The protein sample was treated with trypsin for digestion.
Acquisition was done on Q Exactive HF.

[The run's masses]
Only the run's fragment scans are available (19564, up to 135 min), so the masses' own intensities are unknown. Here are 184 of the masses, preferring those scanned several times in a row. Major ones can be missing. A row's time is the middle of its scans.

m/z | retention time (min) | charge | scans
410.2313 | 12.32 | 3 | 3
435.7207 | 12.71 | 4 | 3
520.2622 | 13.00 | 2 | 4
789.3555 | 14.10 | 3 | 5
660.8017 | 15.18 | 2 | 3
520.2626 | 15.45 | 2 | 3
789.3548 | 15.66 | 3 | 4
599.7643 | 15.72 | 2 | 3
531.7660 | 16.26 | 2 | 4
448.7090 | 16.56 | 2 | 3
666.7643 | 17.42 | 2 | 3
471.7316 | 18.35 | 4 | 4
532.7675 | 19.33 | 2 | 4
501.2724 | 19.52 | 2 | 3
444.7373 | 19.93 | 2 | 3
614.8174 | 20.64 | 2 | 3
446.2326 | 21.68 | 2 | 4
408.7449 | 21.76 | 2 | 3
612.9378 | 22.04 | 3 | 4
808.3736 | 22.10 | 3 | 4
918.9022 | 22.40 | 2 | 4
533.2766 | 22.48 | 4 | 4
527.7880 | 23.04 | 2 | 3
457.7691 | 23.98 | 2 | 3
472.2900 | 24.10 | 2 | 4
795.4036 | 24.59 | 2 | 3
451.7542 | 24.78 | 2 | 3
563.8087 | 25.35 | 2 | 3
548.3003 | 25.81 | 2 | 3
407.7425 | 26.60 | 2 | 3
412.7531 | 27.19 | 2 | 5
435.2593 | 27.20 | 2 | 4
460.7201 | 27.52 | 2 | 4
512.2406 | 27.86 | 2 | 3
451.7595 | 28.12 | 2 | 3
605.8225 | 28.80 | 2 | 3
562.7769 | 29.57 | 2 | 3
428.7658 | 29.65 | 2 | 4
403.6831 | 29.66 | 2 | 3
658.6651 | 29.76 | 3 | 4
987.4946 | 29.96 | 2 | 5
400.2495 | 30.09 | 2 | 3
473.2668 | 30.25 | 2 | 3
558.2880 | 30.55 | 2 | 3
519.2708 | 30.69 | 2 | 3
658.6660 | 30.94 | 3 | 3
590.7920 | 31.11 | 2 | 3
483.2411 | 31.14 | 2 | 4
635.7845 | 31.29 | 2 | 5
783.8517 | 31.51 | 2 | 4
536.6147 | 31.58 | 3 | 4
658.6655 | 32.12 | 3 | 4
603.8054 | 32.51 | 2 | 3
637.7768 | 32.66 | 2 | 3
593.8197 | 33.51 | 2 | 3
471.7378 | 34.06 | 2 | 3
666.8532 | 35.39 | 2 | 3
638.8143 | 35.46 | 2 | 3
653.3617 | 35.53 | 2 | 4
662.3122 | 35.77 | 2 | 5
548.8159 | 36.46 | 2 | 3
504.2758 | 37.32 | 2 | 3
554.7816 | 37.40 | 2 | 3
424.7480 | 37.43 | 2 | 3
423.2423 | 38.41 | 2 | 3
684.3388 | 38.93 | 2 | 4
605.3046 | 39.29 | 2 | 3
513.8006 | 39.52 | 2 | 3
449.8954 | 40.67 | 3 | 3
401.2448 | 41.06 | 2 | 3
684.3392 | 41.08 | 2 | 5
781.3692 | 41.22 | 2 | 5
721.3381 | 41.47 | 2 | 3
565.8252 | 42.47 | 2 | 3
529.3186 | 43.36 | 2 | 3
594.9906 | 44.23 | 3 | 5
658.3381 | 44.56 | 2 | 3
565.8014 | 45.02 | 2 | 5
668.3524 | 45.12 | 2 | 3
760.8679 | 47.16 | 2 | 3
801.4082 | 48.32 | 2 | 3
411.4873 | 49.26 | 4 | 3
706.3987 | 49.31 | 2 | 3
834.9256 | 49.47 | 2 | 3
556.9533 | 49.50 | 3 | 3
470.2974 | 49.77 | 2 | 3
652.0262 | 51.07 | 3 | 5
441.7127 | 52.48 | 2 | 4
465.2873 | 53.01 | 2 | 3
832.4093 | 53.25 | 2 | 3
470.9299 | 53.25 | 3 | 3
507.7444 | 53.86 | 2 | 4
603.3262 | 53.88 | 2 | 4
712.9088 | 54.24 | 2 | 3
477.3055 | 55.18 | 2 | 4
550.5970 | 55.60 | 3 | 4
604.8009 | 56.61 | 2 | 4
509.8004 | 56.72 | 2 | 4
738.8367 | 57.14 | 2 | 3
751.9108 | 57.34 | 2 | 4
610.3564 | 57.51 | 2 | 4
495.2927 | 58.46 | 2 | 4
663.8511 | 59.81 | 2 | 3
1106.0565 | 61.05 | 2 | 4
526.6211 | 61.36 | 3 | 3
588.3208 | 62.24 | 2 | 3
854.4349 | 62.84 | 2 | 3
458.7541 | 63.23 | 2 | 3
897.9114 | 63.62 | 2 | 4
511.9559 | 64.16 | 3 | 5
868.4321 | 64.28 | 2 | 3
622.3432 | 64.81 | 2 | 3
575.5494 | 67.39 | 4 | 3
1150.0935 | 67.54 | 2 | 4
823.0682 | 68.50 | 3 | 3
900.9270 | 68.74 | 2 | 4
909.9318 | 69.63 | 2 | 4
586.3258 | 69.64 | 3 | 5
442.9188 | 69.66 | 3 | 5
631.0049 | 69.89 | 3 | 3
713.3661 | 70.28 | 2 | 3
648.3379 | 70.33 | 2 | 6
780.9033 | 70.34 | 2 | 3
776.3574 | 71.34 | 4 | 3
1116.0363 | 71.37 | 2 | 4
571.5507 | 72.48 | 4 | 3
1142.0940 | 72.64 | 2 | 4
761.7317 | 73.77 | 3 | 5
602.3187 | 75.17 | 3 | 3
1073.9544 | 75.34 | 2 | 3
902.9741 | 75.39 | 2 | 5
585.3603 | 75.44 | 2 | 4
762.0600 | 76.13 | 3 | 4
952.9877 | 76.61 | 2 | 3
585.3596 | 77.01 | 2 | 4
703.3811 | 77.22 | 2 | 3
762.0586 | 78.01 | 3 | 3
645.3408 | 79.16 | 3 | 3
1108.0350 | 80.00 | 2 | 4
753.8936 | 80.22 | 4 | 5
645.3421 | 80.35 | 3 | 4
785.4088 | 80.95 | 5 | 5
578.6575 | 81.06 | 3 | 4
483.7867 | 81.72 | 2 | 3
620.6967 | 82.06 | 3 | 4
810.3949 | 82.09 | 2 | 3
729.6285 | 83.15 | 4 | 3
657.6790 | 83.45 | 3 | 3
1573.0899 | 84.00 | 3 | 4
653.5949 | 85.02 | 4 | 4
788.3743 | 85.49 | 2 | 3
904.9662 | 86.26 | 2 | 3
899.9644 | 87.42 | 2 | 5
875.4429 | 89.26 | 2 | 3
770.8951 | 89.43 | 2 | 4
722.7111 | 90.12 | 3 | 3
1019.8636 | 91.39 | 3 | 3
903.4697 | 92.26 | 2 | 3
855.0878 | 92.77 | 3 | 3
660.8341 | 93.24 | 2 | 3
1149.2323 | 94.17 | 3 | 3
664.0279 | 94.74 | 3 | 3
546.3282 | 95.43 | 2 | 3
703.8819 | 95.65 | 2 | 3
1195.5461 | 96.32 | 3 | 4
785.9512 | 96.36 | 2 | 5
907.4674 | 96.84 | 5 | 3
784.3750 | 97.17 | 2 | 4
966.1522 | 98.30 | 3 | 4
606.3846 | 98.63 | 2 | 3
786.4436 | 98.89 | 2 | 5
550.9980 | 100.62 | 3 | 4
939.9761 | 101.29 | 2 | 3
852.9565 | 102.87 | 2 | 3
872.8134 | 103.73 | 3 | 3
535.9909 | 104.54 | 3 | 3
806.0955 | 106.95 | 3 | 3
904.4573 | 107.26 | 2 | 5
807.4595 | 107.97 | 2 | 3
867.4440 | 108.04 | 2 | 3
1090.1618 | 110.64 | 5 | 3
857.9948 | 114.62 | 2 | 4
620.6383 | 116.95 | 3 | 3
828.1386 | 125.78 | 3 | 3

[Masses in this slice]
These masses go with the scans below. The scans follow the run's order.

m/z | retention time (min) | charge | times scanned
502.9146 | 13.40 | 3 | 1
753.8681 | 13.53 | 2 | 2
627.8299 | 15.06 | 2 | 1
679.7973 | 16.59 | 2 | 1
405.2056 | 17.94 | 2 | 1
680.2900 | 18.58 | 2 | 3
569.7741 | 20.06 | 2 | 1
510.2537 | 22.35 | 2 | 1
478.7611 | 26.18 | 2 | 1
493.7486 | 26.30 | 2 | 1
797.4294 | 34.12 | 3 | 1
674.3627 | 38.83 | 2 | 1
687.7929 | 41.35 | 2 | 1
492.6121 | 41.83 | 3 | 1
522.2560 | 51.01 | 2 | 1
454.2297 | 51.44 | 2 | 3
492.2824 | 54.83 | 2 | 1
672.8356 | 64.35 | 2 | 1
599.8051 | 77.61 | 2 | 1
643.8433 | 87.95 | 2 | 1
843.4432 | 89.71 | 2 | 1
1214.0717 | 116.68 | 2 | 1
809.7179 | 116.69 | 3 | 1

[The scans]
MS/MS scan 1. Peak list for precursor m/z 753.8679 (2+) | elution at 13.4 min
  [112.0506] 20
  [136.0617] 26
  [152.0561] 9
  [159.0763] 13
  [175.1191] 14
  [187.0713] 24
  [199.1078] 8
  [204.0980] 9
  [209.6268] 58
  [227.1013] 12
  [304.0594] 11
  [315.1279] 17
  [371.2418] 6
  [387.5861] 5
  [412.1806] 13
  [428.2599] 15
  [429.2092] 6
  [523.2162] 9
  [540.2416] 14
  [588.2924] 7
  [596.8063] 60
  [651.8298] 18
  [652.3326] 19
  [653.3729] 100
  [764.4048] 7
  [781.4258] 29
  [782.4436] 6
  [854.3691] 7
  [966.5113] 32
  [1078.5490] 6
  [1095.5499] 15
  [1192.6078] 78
Peptide call: GEQPEGQQPQGPVR [99%]
Assigned peaks: 159.0763 a(2) | 175.1191 y(1) | 187.0713 b(2) | 199.1078 int(PE-CO) | 227.1013 int(PE) | 315.1279 b(3) | 371.2418 y(3) | 412.1806 b(4) | 428.2599 y(4) | 523.2162 b(5)-H2O | 540.2416 int(PEGQQ) | 588.2924 y(11)-NH3 2+ | 596.8063 y(11) 2+ | 651.8298 y(12)-H2O 2+ | 652.3326 y(12)-NH3 2+ | 653.3729 y(6) | 764.4048 y(7)-NH3 | 781.4258 y(7) | 854.3691 b(8) | 966.5113 y(9) | 1078.5490 y(10)-NH3 | 1095.5499 y(10) | 1192.6078 y(11)

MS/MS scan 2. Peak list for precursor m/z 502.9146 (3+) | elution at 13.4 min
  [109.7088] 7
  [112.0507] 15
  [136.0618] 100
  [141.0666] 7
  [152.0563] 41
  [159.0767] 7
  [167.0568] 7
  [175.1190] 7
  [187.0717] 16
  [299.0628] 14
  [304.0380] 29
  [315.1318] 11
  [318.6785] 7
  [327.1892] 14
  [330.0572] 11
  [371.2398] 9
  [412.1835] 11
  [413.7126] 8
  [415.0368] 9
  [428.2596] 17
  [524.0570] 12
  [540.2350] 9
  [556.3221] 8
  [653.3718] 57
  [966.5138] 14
The same neutral mass as scan 1, at another charge and at about the same time. The peaks in common include that scan's b(2), b(3), b(4), y(1), y(3), y(4), y(6) and y(9).
Peptide call: GEQPEGQQPQGPVR [99%]
Assigned peaks: 159.0767 a(2) | 175.1190 y(1) | 187.0717 b(2) | 315.1318 b(3) | 318.6785 y(6)-NH3 2+ | 327.1892 y(6) 2+ | 371.2398 y(3) | 412.1835 b(4) | 428.2596 y(4) | 556.3221 y(5) | 653.3718 y(6) | 966.5138 y(9)

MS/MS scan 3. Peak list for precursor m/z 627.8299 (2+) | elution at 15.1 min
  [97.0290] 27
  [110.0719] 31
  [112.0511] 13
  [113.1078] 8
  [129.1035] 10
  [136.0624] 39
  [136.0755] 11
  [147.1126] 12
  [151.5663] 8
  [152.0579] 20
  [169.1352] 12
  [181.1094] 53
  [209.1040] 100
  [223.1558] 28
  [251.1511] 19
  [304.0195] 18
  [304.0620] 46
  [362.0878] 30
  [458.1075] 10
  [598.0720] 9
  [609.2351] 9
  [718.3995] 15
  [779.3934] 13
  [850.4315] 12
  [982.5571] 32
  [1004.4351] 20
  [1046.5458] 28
Peptide call: HAPVATVDAM[Oxidation]VK [90%]
Assigned peaks: 110.0719 imm. H | 129.1035 y(1)-H2O | 147.1126 y(1) | 181.1094 a(2) | 209.1040 b(2) | 779.3934 y(7) | 850.4315 y(8) | 982.5571 y(10)-CH4SO | 1046.5458 y(10)

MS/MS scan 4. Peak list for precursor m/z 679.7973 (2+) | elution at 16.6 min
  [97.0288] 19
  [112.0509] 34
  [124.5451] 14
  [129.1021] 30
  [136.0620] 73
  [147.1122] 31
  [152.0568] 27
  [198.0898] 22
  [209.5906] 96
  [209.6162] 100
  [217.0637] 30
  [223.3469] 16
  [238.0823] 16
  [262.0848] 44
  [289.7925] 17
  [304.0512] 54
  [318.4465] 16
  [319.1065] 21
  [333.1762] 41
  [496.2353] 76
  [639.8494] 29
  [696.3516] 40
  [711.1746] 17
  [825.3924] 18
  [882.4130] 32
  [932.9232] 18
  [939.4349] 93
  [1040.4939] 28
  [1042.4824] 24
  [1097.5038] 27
Peptide call: M[Oxidation]NGTGGESIYGEK [99%]
Assigned peaks: 129.1021 y(1)-H2O | 147.1122 y(1) | 262.0848 b(2) | 319.1065 b(3) | 333.1762 y(3) | 496.2353 y(4) | 696.3516 y(6) | 825.3924 y(7) | 882.4130 y(8) | 939.4349 y(9) | 1040.4939 y(10) | 1097.5038 y(11)

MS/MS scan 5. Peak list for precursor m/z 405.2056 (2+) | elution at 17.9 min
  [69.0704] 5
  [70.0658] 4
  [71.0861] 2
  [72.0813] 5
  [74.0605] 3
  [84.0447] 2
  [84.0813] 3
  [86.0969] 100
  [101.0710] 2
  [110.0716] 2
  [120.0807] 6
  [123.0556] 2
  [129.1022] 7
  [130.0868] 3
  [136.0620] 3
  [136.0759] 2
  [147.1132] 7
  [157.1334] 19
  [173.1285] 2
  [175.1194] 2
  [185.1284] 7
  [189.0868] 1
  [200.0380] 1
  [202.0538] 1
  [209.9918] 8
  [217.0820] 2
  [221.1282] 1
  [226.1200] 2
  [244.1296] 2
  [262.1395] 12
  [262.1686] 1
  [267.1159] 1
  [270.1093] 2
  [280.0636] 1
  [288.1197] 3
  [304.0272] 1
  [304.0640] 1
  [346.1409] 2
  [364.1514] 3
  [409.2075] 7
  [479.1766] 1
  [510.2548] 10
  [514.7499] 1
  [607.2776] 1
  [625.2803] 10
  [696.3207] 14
Peptide call: IADTFDK [99%]
Assigned peaks: 74.0605 imm. T | 84.0813 imm. K-NH3 | 86.0969 imm. L/I | 120.0807 imm. F | 129.1022 y(1)-H2O | 130.0868 y(1)-NH3 | 147.1132 y(1) | 157.1334 a(2) | 185.1284 b(2) | 189.0868 int(DT-CO) | 217.0820 int(DT) | 244.1296 y(2)-H2O | 262.1395 y(2) | 270.1093 int(ADT-H2O) | 288.1197 int(ADT) | 346.1409 int(DTF-H2O) | 364.1514 int(DTF) | 409.2075 y(3) | 479.1766 int(DTFD) | 510.2548 y(4) | 607.2776 y(5)-H2O | 625.2803 y(5) | 696.3207 y(6)

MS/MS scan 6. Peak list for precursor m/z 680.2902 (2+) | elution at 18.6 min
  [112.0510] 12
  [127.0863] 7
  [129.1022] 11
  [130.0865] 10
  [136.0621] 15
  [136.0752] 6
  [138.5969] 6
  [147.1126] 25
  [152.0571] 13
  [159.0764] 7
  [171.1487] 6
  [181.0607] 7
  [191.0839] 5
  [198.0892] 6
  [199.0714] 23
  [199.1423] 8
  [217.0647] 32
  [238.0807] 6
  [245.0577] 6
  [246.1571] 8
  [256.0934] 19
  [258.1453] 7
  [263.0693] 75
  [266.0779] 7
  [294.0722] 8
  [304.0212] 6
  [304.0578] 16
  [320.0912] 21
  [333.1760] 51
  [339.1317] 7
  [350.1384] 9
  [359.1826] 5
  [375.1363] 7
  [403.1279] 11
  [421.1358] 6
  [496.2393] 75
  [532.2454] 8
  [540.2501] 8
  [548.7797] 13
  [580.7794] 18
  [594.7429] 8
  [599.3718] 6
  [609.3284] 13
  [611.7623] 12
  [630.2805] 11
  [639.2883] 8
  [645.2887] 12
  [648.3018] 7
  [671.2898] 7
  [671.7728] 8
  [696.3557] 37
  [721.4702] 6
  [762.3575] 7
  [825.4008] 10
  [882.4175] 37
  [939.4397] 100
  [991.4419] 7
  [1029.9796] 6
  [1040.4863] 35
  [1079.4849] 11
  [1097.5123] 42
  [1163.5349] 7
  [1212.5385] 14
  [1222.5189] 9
Relative to scan 4, this peptide measures about 0.99 Da heavier. The peaks in common include scan 4's y(3), y(4), y(6), y(7), y(8), y(9), y(10) and y(11). Moved by the same mass: scan 4's b(2) to 263.0693, b(3) to 320.0912.
Peptide call: M[Oxidation]N[Deamidated]GTGGESIYGEK [99%]
Assigned peaks: 129.1022 y(1)-H2O | 130.0865 y(1)-NH3 | 136.0752 imm. Y | 147.1126 y(1) | 159.0764 int(GT) | 199.0714 b(2)-CH4SO | 245.0577 b(2)-H2O | 256.0934 b(3)-CH4SO | 258.1453 y(2)-H2O | 263.0693 b(2) | 320.0912 b(3) | 333.1760 y(3) | 403.1279 b(4)-H2O | 421.1358 b(4) | 496.2393 y(4) | 540.2501 y(11)-H2O 2+ | 609.3284 y(5) | 671.2898 prec-H2O 2+ | 671.7728 prec-NH3 2+ | 696.3557 y(6) | 825.4008 y(7) | 882.4175 y(8) | 939.4397 y(9) | 1040.4863 y(10) | 1097.5123 y(11) | 1212.5385 y(12)

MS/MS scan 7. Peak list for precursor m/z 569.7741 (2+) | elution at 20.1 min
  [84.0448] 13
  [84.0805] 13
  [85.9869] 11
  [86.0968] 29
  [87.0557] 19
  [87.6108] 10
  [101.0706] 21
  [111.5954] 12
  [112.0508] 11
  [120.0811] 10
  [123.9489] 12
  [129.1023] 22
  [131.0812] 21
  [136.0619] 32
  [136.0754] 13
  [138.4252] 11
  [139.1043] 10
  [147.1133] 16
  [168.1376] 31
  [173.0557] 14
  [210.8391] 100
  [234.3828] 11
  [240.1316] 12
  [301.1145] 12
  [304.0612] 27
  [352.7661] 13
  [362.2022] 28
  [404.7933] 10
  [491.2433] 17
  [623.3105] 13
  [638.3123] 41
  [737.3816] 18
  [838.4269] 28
Peptide call: DGQTVFESQK [99%]
Assigned peaks: 84.0448 imm. E-H2O | 84.0805 imm. K-NH3 | 101.0706 imm. Q | 120.0811 imm. F | 129.1023 y(1)-H2O | 147.1133 y(1) | 173.0557 b(2) | 301.1145 b(3) | 362.2022 y(3) | 491.2433 y(4) | 638.3123 y(5) | 737.3816 y(6) | 838.4269 y(7)

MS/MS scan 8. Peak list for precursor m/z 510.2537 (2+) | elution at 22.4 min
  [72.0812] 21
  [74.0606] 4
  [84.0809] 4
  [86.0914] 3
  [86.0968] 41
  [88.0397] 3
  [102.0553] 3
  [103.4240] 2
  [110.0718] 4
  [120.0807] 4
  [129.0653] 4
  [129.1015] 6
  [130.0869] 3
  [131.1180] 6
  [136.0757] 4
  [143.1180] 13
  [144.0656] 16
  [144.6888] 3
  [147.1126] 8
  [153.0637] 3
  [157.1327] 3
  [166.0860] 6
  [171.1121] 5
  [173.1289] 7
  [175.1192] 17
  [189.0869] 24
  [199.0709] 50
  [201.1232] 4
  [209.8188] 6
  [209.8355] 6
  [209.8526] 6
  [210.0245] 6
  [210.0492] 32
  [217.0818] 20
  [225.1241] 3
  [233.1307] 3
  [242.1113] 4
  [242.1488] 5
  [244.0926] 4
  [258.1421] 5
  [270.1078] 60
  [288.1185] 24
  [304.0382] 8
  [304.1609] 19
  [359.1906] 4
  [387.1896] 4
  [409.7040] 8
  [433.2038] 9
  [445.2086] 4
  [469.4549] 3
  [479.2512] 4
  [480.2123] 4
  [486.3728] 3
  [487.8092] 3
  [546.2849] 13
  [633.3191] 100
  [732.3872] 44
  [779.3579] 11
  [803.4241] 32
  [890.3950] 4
Peptide call: DTAVSLEER [99%]
Assigned peaks: 72.0812 imm. V | 74.0606 imm. T | 86.0968 imm. L/I | 88.0397 a(1) | 102.0553 imm. E | 143.1180 int(AV-CO) | 171.1121 int(AV) | 173.1289 int(SL-CO) | 175.1192 y(1) | 189.0869 a(2) | 199.0709 b(2)-H2O | 201.1232 int(SL) | 217.0818 b(2) | 258.1421 int(AVS) | 270.1078 b(3)-H2O | 288.1185 b(3) | 304.1609 y(2) | 359.1906 a(4) | 387.1896 b(4) | 433.2038 y(3) | 546.2849 y(4) | 633.3191 y(5) | 732.3872 y(6) | 803.4241 y(7)

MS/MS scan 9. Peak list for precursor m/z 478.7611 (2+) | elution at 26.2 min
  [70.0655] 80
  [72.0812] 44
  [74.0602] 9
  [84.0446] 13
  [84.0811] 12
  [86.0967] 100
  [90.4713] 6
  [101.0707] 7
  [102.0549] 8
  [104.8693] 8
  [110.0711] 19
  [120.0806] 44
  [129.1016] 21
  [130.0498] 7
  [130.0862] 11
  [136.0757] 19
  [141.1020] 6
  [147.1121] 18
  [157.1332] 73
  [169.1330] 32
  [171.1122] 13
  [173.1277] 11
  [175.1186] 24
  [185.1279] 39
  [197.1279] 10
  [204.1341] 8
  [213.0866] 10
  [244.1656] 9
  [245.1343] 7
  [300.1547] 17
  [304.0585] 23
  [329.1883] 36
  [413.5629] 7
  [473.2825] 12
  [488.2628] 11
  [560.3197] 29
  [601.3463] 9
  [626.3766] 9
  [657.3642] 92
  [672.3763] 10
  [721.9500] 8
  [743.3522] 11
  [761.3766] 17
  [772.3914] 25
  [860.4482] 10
Peptide call: ALDPSALNR [99%]
Assigned peaks: 70.0655 imm. P | 86.0967 imm. L/I | 157.1332 a(2) | 175.1186 y(1) | 185.1279 b(2) | 213.0866 int(DP) | 300.1547 b(3) | 329.1883 y(6) 2+ | 473.2825 y(4) | 560.3197 y(5) | 657.3642 y(6) | 772.3914 y(7)

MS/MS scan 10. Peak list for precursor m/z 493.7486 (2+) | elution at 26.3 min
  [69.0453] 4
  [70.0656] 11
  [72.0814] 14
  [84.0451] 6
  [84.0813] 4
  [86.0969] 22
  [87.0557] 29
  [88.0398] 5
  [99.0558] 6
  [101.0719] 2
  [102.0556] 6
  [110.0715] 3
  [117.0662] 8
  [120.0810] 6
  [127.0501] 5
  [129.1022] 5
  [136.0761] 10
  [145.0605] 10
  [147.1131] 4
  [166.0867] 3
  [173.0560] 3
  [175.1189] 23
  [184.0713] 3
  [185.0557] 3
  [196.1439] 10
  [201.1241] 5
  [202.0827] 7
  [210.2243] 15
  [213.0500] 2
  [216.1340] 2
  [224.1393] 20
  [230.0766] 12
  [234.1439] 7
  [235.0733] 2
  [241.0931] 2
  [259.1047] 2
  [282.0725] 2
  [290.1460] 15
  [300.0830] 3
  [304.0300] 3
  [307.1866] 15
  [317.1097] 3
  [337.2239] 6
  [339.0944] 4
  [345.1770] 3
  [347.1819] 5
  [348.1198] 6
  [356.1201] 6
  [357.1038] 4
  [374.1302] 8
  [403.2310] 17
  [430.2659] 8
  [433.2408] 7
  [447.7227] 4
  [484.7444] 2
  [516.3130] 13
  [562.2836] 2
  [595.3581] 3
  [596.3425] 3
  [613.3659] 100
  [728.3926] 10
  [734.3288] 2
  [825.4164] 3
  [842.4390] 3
Peptide call: GSNDPLLDR [99%]
Assigned peaks: 70.0656 imm. P | 86.0969 imm. L/I | 87.0557 imm. N | 88.0398 imm. D | 117.0662 a(2) | 127.0501 b(2)-H2O | 145.0605 b(2) | 175.1189 y(1) | 184.0713 int(SN-H2O) | 202.0827 int(SN) | 230.0766 int(ND) | 241.0931 b(3)-H2O | 259.1047 b(3) | 290.1460 y(2) | 307.1866 y(5) 2+ | 317.1097 int(SND) | 356.1201 b(4)-H2O | 357.1038 b(4)-NH3 | 374.1302 b(4) | 403.2310 y(3) | 484.7444 prec-H2O 2+ | 516.3130 y(4) | 595.3581 y(5)-H2O | 596.3425 y(5)-NH3 | 613.3659 y(5) | 728.3926 y(6) | 825.4164 y(7)-NH3 | 842.4390 y(7)

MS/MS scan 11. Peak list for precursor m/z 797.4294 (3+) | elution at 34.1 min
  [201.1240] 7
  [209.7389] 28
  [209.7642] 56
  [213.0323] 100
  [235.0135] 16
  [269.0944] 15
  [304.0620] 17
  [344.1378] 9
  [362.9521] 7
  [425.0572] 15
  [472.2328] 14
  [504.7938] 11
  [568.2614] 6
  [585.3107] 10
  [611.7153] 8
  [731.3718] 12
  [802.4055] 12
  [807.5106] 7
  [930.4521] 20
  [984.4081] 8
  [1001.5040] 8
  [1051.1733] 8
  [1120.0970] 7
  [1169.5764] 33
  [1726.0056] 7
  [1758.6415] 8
Peptide call: LQKVPSGGVAAAAAPAAGAADAGAGAAAK [60%]
Assigned peaks: 201.1240 y(2)-NH3 | 504.7938 b(11) 2+ | 585.3107 y(15) 2+ | 731.3718 y(9) | 802.4055 y(10) | 930.4521 y(12) | 1001.5040 y(13) | 1169.5764 y(15)

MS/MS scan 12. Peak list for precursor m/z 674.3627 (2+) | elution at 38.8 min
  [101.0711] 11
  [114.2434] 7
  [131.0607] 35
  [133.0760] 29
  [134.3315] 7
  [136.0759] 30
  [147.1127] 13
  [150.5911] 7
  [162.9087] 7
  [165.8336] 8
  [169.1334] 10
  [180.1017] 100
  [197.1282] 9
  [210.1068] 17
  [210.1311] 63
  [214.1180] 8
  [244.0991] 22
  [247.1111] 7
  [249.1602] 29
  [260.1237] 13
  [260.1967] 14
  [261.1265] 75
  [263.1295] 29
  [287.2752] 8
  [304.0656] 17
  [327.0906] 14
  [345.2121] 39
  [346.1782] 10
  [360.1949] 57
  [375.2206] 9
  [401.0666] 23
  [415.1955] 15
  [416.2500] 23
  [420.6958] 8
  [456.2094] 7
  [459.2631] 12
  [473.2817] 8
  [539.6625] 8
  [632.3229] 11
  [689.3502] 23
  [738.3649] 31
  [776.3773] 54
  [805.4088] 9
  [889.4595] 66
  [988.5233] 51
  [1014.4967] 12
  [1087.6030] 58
Peptide call: LM[Oxidation]VVLSGTDAPTK [99%]
Assigned peaks: 147.1127 y(1) | 197.1282 b(2)-CH4SO | 247.1111 int(M[Oxidation]V) | 261.1265 b(2) | 345.2121 y(3) | 346.1782 int(M[Oxidation]VV) | 360.1949 b(3) | 416.2500 y(4) | 459.2631 b(4) | 632.3229 y(6) | 689.3502 y(7) | 776.3773 y(8) | 889.4595 y(9) | 988.5233 y(10) | 1087.6030 y(11)

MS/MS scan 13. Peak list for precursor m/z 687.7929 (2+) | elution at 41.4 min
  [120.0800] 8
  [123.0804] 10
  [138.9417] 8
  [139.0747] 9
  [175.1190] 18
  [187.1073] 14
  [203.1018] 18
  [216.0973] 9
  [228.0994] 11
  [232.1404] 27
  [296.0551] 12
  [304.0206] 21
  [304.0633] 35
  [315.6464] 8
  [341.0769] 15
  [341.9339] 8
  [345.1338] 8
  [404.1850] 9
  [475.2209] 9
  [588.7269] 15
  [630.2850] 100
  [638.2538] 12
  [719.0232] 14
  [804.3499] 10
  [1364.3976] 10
Peptide call: unidentified

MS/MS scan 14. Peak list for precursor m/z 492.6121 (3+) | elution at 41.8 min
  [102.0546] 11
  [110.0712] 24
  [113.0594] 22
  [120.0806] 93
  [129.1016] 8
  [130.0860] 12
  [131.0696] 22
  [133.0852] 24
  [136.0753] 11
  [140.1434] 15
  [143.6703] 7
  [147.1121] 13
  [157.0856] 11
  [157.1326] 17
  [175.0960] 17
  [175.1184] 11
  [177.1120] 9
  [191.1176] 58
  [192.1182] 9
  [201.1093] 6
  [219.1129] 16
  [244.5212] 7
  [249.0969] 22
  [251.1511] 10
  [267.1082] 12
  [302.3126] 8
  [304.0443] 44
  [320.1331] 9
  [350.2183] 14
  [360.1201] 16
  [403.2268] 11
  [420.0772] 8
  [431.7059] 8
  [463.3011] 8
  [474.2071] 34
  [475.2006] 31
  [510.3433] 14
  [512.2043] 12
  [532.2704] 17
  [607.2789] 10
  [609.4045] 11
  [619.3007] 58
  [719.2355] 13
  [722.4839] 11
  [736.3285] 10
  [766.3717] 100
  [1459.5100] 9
Peptide call: EHASSLELVHIIK [99%]
Assigned peaks: 102.0546 a(1) | 110.0712 imm. H | 129.1016 y(1)-H2O | 130.0860 y(1)-NH3 | 147.1121 y(1) | 249.0969 b(2)-H2O | 267.1082 b(2) | 320.1331 b(3)-H2O | 510.3433 y(4) | 512.2043 b(5) | 607.2789 b(6)-H2O | 609.4045 y(5) | 722.4839 y(6) | 736.3285 b(7)-H2O
Looks chimeric with: AFFSEVER, charge 2, m/z 492.74; its peaks: 175.1184 y(1) | 219.1129 b(2) | 403.2268 y(3) | 532.2704 y(4) | 619.3007 y(5) | 766.3717 y(6)

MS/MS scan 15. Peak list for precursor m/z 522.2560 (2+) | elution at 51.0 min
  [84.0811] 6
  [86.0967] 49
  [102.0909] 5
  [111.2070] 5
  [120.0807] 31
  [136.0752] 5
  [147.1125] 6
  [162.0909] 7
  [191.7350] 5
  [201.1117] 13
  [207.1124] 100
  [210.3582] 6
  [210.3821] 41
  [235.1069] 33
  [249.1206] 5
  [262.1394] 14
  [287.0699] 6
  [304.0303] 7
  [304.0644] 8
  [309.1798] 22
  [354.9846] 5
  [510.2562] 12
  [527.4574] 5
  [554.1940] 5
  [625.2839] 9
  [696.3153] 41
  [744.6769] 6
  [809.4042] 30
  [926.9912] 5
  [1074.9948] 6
Compared with scan 5, this peptide measures about 234.10 Da heavier. The peaks in common include scan 5's y(1), y(2), y(4), y(5) and y(6).
Peptide call: SFIADTFDK [99%]
Assigned peaks: 84.0811 imm. K-NH3 | 86.0967 imm. L/I | 120.0807 imm. F | 147.1125 y(1) | 207.1124 a(2) | 235.1069 b(2) | 249.1206 int(TF) | 262.1394 y(2) | 510.2562 y(4) | 625.2839 y(5) | 696.3153 y(6) | 809.4042 y(7)

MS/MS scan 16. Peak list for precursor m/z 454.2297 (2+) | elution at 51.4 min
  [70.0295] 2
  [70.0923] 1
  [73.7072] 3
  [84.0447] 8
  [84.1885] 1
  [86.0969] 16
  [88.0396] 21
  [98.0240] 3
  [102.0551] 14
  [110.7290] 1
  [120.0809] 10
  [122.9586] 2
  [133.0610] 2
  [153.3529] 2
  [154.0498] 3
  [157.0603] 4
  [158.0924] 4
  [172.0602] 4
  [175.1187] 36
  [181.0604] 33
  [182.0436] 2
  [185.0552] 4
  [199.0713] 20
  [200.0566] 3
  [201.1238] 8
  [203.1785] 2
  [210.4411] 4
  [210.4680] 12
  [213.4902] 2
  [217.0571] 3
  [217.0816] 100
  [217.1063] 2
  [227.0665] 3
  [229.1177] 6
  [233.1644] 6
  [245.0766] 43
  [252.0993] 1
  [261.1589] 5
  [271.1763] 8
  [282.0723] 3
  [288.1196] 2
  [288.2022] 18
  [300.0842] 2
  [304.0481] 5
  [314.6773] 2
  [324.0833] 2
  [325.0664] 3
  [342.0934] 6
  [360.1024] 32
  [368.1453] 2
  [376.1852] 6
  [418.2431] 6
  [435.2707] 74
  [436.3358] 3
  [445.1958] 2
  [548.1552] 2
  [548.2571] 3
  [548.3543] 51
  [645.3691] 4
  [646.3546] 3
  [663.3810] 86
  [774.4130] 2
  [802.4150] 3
Peptide call: DEDIFLR [99%]
Assigned peaks: 84.0447 imm. E-H2O | 86.0969 imm. L/I | 88.0396 a(1) | 102.0551 imm. E | 120.0809 imm. F | 158.0924 y(1)-NH3 | 175.1187 y(1) | 201.1238 int(DI-CO) | 217.0816 a(2) | 227.0665 b(2)-H2O | 229.1177 int(DI) | 233.1644 int(IF-CO) | 245.0766 b(2) | 261.1589 int(IF) | 271.1763 y(2)-NH3 | 288.2022 y(2) | 342.0934 b(3)-H2O | 360.1024 b(3) | 376.1852 int(DIF) | 418.2431 y(3)-NH3 | 435.2707 y(3) | 548.3543 y(4) | 645.3691 y(5)-H2O | 646.3546 y(5)-NH3 | 663.3810 y(5) | 774.4130 y(6)-H2O

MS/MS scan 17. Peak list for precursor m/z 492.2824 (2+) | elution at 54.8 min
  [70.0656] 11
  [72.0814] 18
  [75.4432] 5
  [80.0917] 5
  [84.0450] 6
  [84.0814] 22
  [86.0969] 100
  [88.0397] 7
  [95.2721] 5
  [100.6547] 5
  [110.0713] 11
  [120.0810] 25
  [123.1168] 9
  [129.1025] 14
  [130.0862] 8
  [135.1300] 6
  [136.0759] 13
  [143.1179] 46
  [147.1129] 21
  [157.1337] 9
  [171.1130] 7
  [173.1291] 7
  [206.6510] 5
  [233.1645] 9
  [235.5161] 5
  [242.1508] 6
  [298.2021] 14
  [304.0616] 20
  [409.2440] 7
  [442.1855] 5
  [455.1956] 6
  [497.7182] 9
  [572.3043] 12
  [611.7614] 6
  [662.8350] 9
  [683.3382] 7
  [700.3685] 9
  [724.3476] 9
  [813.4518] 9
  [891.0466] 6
Peptide call: GLLQYYVK [99%]
Assigned peaks: 72.0814 imm. V | 84.0450 imm. Q-NH3 | 84.0814 imm. K-NH3 | 86.0969 imm. L/I | 129.1025 y(1)-H2O | 130.0862 y(1)-NH3 | 136.0759 imm. Y | 143.1179 a(2) | 147.1129 y(1) | 171.1130 b(2) | 242.1508 int(LQ) | 409.2440 y(3) | 455.1956 int(QYY) | 572.3043 y(4) | 683.3382 y(5)-NH3 | 700.3685 y(5) | 813.4518 y(6)

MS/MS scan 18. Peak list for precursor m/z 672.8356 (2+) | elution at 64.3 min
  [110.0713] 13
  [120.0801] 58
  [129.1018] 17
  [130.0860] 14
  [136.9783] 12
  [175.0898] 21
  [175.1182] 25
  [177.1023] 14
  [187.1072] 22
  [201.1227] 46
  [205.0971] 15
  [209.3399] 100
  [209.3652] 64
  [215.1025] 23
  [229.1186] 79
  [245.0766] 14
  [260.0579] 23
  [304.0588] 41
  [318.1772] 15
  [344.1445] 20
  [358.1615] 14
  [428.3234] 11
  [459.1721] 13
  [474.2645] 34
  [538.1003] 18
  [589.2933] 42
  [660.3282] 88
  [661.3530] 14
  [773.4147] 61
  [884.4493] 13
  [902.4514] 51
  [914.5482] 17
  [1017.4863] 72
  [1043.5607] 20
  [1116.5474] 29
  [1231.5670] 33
Peptide call: IDVDELADVAER [99%]
Assigned peaks: 175.1182 y(1) | 187.1072 int(DV-CO) | 201.1227 a(2) | 215.1025 int(DV) | 229.1186 b(2) | 245.0766 int(DE) | 344.1445 int(VDE) | 358.1615 int(DEL) | 459.1721 int(DVDE) | 474.2645 y(4) | 589.2933 y(5) | 660.3282 y(6) | 773.4147 y(7) | 884.4493 y(8)-H2O | 902.4514 y(8) | 1017.4863 y(9) | 1116.5474 y(10) | 1231.5670 y(11)

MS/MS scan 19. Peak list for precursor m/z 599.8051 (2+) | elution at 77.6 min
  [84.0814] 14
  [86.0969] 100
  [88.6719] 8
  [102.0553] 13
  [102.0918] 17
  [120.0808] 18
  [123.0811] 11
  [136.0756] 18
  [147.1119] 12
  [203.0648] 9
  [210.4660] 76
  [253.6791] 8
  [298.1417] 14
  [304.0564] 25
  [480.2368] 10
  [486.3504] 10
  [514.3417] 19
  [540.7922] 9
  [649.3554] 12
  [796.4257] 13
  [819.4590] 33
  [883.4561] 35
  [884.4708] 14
Peptide call: DSISFLEM[Oxidation]LK [99%]
Assigned peaks: 84.0814 imm. K-NH3 | 86.0969 imm. L/I | 102.0553 imm. E | 120.0808 imm. F | 147.1119 y(1) | 203.0648 b(2) | 298.1417 b(3)-H2O | 649.3554 y(5) | 796.4257 y(6) | 819.4590 y(7)-CH4SO | 883.4561 y(7)

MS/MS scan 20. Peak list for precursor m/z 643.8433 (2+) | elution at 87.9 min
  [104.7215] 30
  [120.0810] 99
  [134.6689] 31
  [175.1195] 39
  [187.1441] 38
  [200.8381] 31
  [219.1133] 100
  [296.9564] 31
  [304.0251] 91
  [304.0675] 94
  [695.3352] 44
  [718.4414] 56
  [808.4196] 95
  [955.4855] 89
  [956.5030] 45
Peptide call: FALFLEEVYR [99%]
Assigned peaks: 120.0810 imm. F | 175.1195 y(1) | 219.1133 b(2) | 695.3352 y(5) | 808.4196 y(6) | 955.4855 y(7)

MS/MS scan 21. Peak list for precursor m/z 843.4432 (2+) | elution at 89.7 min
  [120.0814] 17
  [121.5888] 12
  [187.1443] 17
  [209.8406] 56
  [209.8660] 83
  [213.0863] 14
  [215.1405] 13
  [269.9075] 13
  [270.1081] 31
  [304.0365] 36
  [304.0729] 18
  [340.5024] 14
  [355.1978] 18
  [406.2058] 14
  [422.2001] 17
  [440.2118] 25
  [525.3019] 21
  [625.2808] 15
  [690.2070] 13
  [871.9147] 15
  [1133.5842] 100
Peptide call: LGPDGLPNLLAAYEDK [60%]
Assigned peaks: 270.1081 int(GPD) | 422.2001 b(5)-H2O | 440.2118 b(5) | 625.2808 y(5) | 1133.5842 y(10)

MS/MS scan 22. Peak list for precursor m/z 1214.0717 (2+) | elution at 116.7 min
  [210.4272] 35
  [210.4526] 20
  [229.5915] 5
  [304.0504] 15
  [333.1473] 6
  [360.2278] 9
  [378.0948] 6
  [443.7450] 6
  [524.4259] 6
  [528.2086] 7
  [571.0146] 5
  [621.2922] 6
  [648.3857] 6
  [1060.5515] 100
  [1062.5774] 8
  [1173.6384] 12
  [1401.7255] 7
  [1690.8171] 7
Peptide call: VFIM[Oxidation]DDC[Carbamidomethyl]EDLIPEWLNFVR [90%]
Assigned peaks: 360.2278 b(3) | 378.0948 int(M[Oxidation]DD) | 648.3857 y(5) | 1060.5515 y(8) | 1173.6384 y(9) | 1690.8171 y(13)

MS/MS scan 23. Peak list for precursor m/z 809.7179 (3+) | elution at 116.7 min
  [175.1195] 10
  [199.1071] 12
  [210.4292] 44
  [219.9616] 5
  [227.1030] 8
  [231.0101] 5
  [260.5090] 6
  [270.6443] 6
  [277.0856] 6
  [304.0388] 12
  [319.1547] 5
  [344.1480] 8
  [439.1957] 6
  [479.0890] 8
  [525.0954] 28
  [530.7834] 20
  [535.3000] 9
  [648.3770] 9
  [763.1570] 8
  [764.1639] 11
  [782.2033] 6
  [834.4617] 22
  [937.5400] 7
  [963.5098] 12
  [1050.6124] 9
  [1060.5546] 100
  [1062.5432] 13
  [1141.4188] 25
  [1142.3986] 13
Peptide call: VFIM[Oxidation]DDC[Carbamidomethyl]EDLIPEWLNFVR [90%]
Assigned peaks: 175.1195 y(1) | 199.1071 int(PE-CO) | 227.1030 int(PE) | 530.7834 y(8) 2+ | 535.3000 y(4) | 648.3770 y(5) | 834.4617 y(6) | 963.5098 y(7) | 1060.5546 y(8) | 1141.4188 b(9)

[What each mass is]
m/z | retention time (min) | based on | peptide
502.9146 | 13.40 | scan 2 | GEQPEGQQPQGPVR
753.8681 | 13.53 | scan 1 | GEQPEGQQPQGPVR
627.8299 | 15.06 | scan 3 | HAPVATVDAM[Oxidation]VK
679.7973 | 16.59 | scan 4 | M[Oxidation]NGTGGESIYGEK
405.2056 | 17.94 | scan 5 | IADTFDK
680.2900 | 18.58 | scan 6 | M[Oxidation]N[Deamidated]GTGGESIYGEK
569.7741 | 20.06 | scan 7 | DGQTVFESQK
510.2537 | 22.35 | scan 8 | DTAVSLEER
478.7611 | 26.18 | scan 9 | ALDPSALNR
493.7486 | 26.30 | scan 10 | GSNDPLLDR
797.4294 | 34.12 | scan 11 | LQKVPSGGVAAAAAPAAGAADAGAGAAAK (uncertain)
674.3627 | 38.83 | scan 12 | LM[Oxidation]VVLSGTDAPTK
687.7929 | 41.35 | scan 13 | unknown
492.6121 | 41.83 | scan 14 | EHASSLELVHIIK
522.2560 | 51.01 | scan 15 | SFIADTFDK
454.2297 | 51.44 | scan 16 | DEDIFLR
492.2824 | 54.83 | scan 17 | GLLQYYVK
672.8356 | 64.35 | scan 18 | IDVDELADVAER
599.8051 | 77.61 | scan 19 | DSISFLEM[Oxidation]LK
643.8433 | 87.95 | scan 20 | FALFLEEVYR
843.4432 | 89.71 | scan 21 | LGPDGLPNLLAAYEDK (uncertain)
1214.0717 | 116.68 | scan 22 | VFIM[Oxidation]DDC[Carbamidomethyl]EDLIPEWLNFVR
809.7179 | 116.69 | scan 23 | VFIM[Oxidation]DDC[Carbamidomethyl]EDLIPEWLNFVR